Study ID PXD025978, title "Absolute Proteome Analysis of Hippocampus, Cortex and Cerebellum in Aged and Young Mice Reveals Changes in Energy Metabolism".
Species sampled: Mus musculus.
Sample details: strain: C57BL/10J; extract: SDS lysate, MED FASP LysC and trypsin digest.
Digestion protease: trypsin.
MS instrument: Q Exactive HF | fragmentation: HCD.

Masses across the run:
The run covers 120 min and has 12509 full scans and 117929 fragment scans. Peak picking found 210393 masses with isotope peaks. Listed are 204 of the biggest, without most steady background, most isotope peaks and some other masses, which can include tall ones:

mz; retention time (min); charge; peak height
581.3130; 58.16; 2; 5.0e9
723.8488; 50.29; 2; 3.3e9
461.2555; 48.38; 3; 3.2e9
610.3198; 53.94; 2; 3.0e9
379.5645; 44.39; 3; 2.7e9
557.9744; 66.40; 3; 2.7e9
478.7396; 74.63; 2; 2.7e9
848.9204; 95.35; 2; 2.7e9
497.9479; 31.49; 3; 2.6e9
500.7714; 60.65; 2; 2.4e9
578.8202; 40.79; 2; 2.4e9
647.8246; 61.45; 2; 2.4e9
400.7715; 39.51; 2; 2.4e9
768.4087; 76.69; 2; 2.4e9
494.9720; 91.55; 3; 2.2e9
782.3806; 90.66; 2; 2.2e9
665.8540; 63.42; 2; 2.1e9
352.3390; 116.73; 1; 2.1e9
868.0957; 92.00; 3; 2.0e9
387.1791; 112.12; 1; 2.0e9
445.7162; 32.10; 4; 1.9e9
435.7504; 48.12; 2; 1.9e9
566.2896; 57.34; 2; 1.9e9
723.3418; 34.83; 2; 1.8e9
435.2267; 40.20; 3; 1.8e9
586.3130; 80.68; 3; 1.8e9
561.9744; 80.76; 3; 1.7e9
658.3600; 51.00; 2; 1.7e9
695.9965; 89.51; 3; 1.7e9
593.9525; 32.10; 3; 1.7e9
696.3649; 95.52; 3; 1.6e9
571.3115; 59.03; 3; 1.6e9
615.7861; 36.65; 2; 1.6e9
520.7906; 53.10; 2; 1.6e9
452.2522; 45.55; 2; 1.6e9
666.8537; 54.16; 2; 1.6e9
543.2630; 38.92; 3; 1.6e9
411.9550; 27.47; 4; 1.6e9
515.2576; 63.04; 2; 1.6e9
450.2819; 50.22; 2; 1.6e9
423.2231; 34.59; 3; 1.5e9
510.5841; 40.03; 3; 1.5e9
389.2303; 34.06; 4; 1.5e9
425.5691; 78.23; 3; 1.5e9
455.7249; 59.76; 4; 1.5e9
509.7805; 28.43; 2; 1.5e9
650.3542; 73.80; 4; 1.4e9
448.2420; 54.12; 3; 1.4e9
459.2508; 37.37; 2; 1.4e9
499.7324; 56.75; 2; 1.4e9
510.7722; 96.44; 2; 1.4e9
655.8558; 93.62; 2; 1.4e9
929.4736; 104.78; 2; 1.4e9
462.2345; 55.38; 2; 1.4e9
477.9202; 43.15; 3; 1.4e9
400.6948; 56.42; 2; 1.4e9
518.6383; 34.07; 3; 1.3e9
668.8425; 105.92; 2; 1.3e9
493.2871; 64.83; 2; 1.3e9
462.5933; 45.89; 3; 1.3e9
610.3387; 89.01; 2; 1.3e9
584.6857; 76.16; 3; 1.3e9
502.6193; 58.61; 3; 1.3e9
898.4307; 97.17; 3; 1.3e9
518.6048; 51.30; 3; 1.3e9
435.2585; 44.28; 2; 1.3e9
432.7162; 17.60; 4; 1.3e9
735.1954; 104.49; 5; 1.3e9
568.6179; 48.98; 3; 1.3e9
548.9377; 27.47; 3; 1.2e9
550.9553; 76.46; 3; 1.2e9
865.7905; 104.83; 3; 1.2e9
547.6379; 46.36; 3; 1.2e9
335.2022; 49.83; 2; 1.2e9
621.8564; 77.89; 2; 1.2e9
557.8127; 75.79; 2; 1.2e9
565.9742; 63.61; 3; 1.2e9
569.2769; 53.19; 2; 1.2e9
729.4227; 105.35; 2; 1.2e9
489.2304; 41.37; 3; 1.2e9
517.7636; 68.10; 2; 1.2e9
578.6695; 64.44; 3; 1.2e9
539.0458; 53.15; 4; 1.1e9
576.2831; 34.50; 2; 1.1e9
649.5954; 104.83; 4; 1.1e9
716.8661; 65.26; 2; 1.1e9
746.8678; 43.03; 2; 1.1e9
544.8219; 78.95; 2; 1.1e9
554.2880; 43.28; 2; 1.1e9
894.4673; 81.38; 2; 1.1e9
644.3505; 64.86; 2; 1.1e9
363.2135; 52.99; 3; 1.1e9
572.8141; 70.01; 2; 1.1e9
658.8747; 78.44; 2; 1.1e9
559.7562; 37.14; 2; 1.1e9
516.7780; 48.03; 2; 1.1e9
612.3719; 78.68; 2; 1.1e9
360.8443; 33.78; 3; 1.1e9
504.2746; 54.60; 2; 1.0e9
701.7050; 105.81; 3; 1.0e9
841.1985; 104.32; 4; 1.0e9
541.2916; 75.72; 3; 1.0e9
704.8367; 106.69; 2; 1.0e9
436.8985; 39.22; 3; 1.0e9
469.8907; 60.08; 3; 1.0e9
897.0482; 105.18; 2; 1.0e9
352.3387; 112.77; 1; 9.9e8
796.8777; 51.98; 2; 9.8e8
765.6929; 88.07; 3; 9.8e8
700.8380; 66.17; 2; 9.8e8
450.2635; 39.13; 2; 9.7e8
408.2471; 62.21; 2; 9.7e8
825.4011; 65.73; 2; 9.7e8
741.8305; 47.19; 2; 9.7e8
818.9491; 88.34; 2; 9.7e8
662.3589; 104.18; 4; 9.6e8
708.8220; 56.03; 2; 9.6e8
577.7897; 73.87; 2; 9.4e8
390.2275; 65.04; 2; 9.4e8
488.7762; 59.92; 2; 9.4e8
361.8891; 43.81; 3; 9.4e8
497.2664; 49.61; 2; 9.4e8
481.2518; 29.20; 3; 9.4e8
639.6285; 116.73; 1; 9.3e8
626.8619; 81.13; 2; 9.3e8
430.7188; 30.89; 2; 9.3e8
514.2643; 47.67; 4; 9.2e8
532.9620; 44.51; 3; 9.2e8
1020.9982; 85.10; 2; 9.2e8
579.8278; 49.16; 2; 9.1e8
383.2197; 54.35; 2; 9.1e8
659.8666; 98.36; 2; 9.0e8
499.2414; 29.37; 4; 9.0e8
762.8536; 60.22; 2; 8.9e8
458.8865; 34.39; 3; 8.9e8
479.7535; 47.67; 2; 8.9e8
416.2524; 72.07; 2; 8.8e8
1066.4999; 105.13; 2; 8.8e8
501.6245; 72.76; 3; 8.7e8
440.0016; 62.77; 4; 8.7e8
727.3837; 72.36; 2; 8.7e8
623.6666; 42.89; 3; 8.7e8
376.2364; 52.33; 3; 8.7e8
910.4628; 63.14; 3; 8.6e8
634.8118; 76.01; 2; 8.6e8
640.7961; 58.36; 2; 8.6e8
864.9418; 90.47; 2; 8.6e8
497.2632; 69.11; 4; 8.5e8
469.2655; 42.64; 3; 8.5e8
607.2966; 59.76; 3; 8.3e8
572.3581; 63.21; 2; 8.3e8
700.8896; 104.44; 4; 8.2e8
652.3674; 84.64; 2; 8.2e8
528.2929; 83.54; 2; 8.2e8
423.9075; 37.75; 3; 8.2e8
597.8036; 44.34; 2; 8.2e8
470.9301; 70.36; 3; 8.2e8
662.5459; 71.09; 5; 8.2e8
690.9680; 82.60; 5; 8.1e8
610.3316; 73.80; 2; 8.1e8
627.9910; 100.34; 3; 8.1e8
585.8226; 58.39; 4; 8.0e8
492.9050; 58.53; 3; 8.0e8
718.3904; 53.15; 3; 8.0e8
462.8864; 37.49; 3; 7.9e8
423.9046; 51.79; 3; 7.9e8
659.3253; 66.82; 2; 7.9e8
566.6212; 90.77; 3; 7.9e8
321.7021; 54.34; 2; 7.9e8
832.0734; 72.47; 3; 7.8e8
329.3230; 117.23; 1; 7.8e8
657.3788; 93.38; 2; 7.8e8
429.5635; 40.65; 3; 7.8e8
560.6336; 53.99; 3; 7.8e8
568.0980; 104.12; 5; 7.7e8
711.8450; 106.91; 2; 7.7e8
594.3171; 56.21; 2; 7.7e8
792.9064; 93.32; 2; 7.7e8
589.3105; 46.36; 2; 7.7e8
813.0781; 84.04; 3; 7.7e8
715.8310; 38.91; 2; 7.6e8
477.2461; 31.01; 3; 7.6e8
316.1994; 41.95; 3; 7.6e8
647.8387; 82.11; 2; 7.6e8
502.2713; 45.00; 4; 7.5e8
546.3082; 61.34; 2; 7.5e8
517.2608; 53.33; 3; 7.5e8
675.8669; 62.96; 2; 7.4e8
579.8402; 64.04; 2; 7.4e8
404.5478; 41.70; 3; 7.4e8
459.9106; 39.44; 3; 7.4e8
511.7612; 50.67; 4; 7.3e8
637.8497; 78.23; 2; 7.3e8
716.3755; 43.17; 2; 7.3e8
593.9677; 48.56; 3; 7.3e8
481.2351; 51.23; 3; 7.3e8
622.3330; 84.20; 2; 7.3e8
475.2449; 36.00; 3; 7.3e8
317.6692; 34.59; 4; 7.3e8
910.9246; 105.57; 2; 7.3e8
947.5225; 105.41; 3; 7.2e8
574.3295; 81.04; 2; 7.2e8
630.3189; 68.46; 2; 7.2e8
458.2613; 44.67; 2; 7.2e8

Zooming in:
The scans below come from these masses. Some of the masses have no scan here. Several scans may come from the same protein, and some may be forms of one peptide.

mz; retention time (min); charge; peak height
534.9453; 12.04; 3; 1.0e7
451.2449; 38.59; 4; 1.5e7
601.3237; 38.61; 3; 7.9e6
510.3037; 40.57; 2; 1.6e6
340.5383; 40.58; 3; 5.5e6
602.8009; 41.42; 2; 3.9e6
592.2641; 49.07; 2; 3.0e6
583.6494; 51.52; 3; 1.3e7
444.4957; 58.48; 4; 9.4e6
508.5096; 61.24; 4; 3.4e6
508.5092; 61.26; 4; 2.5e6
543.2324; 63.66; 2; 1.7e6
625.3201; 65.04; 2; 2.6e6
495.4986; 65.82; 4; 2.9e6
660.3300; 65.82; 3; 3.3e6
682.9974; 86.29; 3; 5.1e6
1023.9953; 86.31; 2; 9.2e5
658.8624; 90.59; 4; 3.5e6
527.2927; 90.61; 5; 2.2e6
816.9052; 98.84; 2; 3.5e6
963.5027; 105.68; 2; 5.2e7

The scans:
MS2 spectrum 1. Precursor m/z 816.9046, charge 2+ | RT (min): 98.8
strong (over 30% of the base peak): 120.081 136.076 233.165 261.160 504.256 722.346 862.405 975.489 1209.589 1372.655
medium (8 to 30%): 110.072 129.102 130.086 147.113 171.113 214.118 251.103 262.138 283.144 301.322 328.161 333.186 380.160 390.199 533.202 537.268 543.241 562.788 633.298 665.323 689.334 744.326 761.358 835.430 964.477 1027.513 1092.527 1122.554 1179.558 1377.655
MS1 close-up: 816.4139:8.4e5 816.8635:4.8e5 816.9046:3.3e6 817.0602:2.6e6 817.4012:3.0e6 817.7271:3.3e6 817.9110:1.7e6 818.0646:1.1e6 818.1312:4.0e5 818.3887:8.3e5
Candidate: IFYSFLTQEGNWK 99%
Protein: Sorting nexin-4 (Snx4, Q91YJ2)
Fragment assignments:
Imm-F	120.08
y1-H2O	129.10
y1-NH3	130.09
Imm-Y	136.08
y1	147.11
a2	233.17
YS internal	251.10
b2	261.16
y4	504.26
y5	633.30
y6-NH3	744.33
y6	761.36
y7	862.41
y8	975.49
y9	1122.55
y10	1209.59
y11	1372.66
Probably mixed in: GSDCGIVNVNIPTSGAEIGGAFGGEK (3+, m/z 817.06): y4 390.20, b6 533.20, y5 537.27, y7 665.32, y8 722.35, y9 835.43, y10 964.48, y12 1092.53, y13 1179.56, y15 1377.66

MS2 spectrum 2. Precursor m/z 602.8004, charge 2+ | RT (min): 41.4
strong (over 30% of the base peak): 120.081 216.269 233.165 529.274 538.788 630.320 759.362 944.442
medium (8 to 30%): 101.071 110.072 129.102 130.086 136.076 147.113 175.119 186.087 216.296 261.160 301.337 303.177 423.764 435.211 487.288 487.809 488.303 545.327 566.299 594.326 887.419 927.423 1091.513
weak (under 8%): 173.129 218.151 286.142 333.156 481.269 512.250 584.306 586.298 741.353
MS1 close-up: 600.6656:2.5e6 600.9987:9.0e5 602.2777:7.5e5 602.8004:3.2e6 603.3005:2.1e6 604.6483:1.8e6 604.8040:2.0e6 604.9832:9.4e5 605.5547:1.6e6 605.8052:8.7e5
Candidate: LFGQETPEQR 99%
Protein: Sorting nexin-4 (Snx4, Q91YJ2)
Fragment assignments:
Imm-Q	101.07
Imm-F	120.08
y1	175.12
GQ internal	186.09
a2	233.17
b2	261.16
y2	303.18
FGQ internal	333.16
y7-H2O++	435.21
y4-NH3	512.25
y4	529.27
y5	630.32
y6-H2O	741.35
y6	759.36
y7	887.42
y8-NH3	927.42
y8	944.44
y9	1091.51

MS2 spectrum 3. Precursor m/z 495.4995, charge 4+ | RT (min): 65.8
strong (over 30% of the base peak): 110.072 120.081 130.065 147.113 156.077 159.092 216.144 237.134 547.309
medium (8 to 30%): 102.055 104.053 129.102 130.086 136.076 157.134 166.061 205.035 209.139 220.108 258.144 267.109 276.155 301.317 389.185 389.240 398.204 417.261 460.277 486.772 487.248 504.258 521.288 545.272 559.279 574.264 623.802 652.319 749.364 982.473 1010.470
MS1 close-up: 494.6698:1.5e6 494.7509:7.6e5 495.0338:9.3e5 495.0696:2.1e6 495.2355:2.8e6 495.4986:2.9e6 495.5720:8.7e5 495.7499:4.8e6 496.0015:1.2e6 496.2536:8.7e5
Candidate: VHGNYGRVFSEWSAIEK 99%
Protein: Sorting nexin-4 (Snx4, Q91YJ2)
Fragment assignments:
Imm-E	102.06
Imm-H	110.07
Imm-F	120.08
y1-H2O	129.10
y1-NH3	130.09
Imm-Y	136.08
y1	147.11
Imm-W	159.09
a2	209.14
b2	237.13
y2-H2O	258.14
y2	276.16
y3	389.24
y4	460.28
y5	547.31
b10++	559.28
b11++	623.80

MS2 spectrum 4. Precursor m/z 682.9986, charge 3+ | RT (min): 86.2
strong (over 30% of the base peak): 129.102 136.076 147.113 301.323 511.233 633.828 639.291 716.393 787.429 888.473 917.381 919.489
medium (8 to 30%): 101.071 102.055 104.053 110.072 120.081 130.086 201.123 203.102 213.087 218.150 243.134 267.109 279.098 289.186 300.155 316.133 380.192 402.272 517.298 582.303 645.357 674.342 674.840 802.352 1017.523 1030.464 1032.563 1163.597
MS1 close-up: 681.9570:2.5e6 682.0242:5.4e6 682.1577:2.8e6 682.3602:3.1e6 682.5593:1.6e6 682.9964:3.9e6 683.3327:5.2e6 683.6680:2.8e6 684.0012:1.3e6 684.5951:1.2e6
Candidate: HELMQYDLETAAQDLAAK 99%
Protein: Sorting nexin-4 (Snx4, Q91YJ2)
Fragment assignments:
Imm-Q	101.07
Imm-E	102.06
Imm-M	104.05
Imm-H	110.07
y1-H2O	129.10
y1-NH3	130.09
Imm-Y	136.08
y1	147.11
y2-NH3	201.12
y2	218.15
EL internal	243.13
b2	267.11
YD internal	279.10
y3	289.19
DLA internal	300.16
b3	380.19
y4	402.27
b4	511.23
y5	517.30
b5	639.29
y6	645.36
y7	716.39
y8	787.43
b6	802.35
y9	888.47
b7	917.38
y10	1017.52
b8	1030.46

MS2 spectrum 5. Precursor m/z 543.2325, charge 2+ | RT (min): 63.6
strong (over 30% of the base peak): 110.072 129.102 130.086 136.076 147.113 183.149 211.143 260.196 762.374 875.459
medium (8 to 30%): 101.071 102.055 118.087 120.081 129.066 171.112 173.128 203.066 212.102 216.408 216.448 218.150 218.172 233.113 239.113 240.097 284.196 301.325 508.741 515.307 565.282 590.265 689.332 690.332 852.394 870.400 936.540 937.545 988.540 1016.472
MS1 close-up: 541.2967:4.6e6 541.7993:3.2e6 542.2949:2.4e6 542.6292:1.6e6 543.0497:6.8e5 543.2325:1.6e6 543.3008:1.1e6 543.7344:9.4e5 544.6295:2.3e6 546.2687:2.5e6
Candidate: KMDYDNDGK 30%; alternatively none of these 70%
Protein: RIKEN cDNA 1700109H08 gene (1700109H08Rik, Q9D9C0), if the peptide is right
Fragment assignments:
y1-H2O	129.10
y1-NH3	130.09
Imm-Y	136.08
y1	147.11

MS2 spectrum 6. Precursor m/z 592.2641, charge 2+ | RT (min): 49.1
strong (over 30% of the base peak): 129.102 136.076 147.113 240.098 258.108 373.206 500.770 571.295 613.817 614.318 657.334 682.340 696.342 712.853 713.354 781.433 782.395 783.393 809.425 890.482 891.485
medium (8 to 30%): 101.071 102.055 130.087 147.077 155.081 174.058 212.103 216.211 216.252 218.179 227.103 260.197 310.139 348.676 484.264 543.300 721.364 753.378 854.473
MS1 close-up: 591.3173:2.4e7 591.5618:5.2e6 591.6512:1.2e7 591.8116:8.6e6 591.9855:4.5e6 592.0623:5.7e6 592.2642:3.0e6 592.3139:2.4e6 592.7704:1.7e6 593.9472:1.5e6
Candidate: [Acetyl]-MEQAPPDPEK 90%
Protein: Sorting nexin-4 (Snx4, Q91YJ2)
Fragment assignments:
Imm-Q	101.07
Imm-E	102.06
y1-H2O	129.10
y1-NH3	130.09
y1	147.11
b1	174.06
y3	373.21
y6	682.34
y7	753.38
Probably mixed in: RQAQSPGGVSSEVEVLK (3+, m/z 590.98): y2 260.20, b4 484.26, b5 571.30, b8 782.40, y8 890.48

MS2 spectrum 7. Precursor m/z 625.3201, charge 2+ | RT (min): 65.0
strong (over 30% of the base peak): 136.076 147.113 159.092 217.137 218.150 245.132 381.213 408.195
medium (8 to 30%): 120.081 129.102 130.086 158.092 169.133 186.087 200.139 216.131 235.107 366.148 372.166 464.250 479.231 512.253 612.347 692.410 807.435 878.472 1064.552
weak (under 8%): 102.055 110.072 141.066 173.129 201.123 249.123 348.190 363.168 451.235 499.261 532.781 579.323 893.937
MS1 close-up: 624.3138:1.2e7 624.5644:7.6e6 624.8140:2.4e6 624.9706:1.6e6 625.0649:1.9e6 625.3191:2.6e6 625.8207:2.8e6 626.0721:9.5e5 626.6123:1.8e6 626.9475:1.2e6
Candidate: NAWADIERFK 99%
Protein: Sorting nexin-4 (Snx4, Q91YJ2)
Fragment assignments:
Imm-E	102.06
Imm-F	120.08
y1-H2O	129.10
y1-NH3	130.09
y1	147.11
a2	158.09
Imm-W	159.09
b2	186.09
b3	372.17
y8++	532.78
y4	579.32
y5	692.41
y6	807.44
y7	878.47
y8	1064.55

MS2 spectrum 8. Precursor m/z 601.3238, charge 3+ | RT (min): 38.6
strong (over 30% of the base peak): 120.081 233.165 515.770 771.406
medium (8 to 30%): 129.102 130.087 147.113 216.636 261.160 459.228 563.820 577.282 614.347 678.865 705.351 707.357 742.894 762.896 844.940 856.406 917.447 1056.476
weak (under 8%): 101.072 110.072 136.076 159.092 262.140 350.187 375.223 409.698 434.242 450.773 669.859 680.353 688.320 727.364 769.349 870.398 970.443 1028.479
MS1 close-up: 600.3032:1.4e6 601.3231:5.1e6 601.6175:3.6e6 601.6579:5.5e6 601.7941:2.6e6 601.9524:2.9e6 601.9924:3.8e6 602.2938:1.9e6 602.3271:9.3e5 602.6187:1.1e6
Candidate: LFGQETPEQREARIK 99%
Protein: Sorting nexin-4 (Snx4, Q91YJ2)
Fragment assignments:
Imm-Q	101.07
Imm-F	120.08
y1-H2O	129.10
y1-NH3	130.09
y1	147.11
a2	233.17
b2	261.16
y7++	450.77
y9++	563.82
y10++	614.35
y11-H2O++	669.86
y11++	678.87
y12++	742.89
y13++	771.41
y14++	844.94
Probably mixed in: IMRYYENQQSDLDK (3+, m/z 601.62): y2 262.14, y3 375.22, y5 577.28, b5 727.36, b6 856.41, b7 970.44

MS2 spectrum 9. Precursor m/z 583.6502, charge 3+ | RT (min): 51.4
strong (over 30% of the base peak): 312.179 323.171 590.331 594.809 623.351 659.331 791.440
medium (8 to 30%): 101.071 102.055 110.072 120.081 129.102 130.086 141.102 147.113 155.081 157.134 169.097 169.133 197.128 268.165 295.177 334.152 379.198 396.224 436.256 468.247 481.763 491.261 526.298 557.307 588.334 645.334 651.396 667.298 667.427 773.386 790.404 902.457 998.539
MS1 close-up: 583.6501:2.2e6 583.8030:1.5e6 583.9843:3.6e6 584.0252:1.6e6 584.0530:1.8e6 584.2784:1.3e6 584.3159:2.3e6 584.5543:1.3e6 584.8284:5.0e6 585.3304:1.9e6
Candidate: unidentified

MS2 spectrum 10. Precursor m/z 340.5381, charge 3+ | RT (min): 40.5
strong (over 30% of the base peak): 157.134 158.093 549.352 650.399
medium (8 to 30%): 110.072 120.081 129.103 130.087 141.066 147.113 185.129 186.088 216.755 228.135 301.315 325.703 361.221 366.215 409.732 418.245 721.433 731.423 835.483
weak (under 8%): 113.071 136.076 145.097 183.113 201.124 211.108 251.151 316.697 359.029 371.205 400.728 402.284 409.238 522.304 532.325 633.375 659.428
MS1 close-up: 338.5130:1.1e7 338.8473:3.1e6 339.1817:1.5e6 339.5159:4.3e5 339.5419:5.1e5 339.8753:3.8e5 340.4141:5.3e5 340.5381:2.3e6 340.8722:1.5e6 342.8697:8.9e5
Candidate: ALNATFRVK 99%
Protein: Sorting nexin-4 (Snx4, Q91YJ2)
Fragment assignments:
Imm-F	120.08
y1-H2O	129.10
y1-NH3	130.09
y1	147.11
a2	157.13
NA-CO internal	158.09
b2	185.13
NA internal	186.09
LN internal	228.14
y5-H2O++	316.70
y5++	325.70
y6++	361.22
y3	402.28
y7-H2O++	409.24
y7-NH3++	409.73
y7++	418.25
y4-NH3	532.33
y4	549.35
y5-NH3	633.38
y5	650.40
y6	721.43
y7	835.48

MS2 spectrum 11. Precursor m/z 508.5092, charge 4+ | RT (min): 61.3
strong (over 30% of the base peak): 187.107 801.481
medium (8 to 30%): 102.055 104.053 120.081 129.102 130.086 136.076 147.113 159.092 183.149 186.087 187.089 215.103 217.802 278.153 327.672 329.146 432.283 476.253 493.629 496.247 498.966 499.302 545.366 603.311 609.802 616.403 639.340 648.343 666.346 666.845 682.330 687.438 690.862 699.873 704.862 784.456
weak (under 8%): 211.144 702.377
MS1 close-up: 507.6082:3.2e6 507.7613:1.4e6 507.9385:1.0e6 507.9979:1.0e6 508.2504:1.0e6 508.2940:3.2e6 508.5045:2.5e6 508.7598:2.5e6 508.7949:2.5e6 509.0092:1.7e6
Candidate: EERVWITRAPGMEPTMK 90%
Protein: CCR4-NOT transcription complex subunit 2 (Cnot2, Q8C5L3)
Fragment assignments:
a1	102.06
Imm-M	104.05
y1-H2O	129.10
y1-NH3	130.09
y1	147.11
Imm-W	159.09
y2	278.15
y4	476.25
b4-H2O	496.25
y11++	609.80
b11-H2O++	639.34
b11++	648.34
y12++	666.35
y12++ iso1	666.85
b5-H2O	682.33
b12-H2O++	704.86

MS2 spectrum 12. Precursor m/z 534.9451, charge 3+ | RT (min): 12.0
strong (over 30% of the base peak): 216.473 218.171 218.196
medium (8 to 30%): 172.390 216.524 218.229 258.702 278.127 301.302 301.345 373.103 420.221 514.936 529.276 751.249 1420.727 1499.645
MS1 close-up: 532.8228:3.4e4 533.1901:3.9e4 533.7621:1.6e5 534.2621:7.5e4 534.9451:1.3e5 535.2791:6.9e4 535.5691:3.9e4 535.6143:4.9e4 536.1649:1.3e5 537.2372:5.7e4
Candidate: no reliable match

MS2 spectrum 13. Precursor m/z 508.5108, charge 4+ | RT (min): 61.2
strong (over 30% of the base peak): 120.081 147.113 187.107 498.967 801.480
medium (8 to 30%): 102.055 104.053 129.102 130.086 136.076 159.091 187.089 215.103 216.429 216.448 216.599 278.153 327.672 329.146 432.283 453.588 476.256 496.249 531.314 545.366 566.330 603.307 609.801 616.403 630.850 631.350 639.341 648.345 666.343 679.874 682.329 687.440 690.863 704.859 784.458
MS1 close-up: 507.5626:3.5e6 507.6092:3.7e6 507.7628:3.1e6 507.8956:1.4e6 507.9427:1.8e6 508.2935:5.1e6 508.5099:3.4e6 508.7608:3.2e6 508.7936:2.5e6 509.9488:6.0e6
Same precursor as scan 11 and at about the same time. The peaks in common include scan 11's b11++, y1, y2, y4, y11++ and y12++.
Candidate: EERVWITRAPGMEPTMK 90%
Protein: CCR4-NOT transcription complex subunit 2 (Cnot2, Q8C5L3)
Fragment assignments:
a1	102.06
Imm-M	104.05
y1-H2O	129.10
y1-NH3	130.09
y1	147.11
Imm-W	159.09
y2	278.15
y4	476.26
b4-H2O	496.25
y11++	609.80
b11-H2O++	639.34
b11++	648.35
y12++	666.34
b5-H2O	682.33
b12-H2O++	704.86

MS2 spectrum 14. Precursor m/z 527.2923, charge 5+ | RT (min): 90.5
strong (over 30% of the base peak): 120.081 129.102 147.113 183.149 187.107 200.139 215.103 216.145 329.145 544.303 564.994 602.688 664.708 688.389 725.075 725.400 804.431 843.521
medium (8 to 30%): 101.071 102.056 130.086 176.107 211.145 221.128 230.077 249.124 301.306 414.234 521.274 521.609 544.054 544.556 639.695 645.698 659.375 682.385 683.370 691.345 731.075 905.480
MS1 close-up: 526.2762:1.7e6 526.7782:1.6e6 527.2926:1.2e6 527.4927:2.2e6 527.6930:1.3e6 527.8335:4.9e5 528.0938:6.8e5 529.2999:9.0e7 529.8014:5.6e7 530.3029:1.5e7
Candidate: VDNIQAGELTEGIWRRVALGHGLK 90%
Protein: FACT complex subunit SSRP1 (Ssrp1, Q08943)
Fragment assignments:
Imm-Q	101.07
Imm-E	102.06
y1-H2O	129.10
y1-NH3	130.09
y1	147.11
a2	187.11
b2	215.10
b3	329.15
y15+++	564.99
y16+++	602.69
y17+++	645.70
y18+++	664.71
y19+++	688.39
y20+++	731.08

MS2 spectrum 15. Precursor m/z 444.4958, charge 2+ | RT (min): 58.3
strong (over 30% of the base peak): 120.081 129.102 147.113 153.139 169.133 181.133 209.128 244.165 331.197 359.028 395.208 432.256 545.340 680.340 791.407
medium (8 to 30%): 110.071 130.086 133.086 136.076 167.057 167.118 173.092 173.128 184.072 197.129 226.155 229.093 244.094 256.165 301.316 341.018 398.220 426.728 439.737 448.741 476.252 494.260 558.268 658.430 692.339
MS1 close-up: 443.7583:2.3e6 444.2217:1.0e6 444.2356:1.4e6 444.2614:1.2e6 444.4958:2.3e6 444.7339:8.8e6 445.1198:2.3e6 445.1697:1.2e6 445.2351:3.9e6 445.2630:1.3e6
Candidate: no reliable match

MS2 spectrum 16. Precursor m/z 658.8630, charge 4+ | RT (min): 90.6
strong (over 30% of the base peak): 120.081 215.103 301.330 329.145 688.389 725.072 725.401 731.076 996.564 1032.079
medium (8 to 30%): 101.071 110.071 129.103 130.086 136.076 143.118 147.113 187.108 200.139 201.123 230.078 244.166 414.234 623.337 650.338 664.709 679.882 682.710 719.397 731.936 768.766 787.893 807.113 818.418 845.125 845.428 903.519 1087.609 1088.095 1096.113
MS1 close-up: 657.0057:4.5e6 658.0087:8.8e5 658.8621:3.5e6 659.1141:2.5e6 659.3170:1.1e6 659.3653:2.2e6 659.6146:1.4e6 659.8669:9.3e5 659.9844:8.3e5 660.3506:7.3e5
Same neutral mass as scan 14, in a different charge state and at about the same time. Recurring here: that scan's b2, b3, y1, y18+++, y19+++ and y20+++.
Candidate: VDNIQAGELTEGIWRRVALGHGLK 90%
Protein: FACT complex subunit SSRP1 (Ssrp1, Q08943)
Fragment assignments:
Imm-Q	101.07
Imm-H	110.07
y1-H2O	129.10
y1-NH3	130.09
y1	147.11
a2	187.11
b2	215.10
DN internal	230.08
b3	329.15
y18+++	664.71
y19+++	688.39
y20+++	731.08
y13++	731.94
y21+++	768.77
y23+++	845.13
y18++	996.56
y19++	1032.08
y20++	1096.11

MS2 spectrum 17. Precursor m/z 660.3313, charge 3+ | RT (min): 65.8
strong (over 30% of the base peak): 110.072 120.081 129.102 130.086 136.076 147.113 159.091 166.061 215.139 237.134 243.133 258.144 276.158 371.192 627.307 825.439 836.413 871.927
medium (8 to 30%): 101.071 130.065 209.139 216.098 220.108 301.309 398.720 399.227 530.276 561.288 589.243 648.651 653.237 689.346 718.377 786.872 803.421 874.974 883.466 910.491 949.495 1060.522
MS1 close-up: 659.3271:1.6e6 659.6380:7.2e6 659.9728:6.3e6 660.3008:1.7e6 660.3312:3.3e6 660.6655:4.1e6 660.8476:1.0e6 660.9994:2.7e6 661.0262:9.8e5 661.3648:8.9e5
Same neutral mass as scan 3, in a different charge state and at about the same time. The peaks in common include that scan's b2, y1 and y2.
Candidate: VHGNYGRVFSEWSAIEK 90%
Protein: Sorting nexin-4 (Snx4, Q91YJ2)
Fragment assignments:
Imm-H	110.07
Imm-F	120.08
y1-H2O	129.10
y1-NH3	130.09
Imm-Y	136.08
y1	147.11
Imm-W	159.09
a2	209.14
b2	237.13
y2-H2O	258.14
y2	276.16
y5-NH3	530.28
y16+++	627.31
b14-H2O++	786.87
y15++	871.93
Probably mixed in: LEQLFQDEVAK (2+, m/z 660.35): b2 243.13, b3 371.19, y5 561.29, y6 689.35, y7 836.41, y8 949.50

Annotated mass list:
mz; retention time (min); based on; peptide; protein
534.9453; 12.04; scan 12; not assigned; -
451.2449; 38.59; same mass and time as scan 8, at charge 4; LFGQETPEQREARIK; Snx4
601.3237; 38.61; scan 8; LFGQETPEQREARIK; Snx4
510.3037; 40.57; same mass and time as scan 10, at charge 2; ALNATFRVK; Snx4
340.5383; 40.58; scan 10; ALNATFRVK; Snx4
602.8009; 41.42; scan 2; LFGQETPEQR; Snx4
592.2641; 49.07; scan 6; [Acetyl]-MEQAPPDPEK; Snx4
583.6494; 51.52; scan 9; not assigned; -
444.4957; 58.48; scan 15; not assigned; -
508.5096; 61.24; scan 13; EERVWITRAPGMEPTMK; Cnot2
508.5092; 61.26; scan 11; EERVWITRAPGMEPTMK; Cnot2
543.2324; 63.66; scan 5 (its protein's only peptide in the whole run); KMDYDNDGK (only a guess); RIKEN cDNA 1700109H08 gene (Q9D9C0), if the peptide is right (rests on one peptide)
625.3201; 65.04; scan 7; NAWADIERFK; Snx4
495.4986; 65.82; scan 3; VHGNYGRVFSEWSAIEK; Snx4
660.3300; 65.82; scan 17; VHGNYGRVFSEWSAIEK; Snx4
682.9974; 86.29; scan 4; HELMQYDLETAAQDLAAK; Snx4
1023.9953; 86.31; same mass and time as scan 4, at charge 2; HELMQYDLETAAQDLAAK; Snx4
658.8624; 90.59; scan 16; VDNIQAGELTEGIWRRVALGHGLK; Ssrp1
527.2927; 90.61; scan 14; VDNIQAGELTEGIWRRVALGHGLK; Ssrp1
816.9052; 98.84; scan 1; IFYSFLTQEGNWK; Snx4
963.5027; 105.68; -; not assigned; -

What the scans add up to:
- Scans 1, 2, 3, 4, 6, 7, 8, 10 and 17: 8 peptides of Sorting nexin-4 (Snx4, Q91YJ2). These scans cover residues 1-10, 176-188, 206-214, 254-270, 321-338, 362-376 and 402-411 of its 450 residues.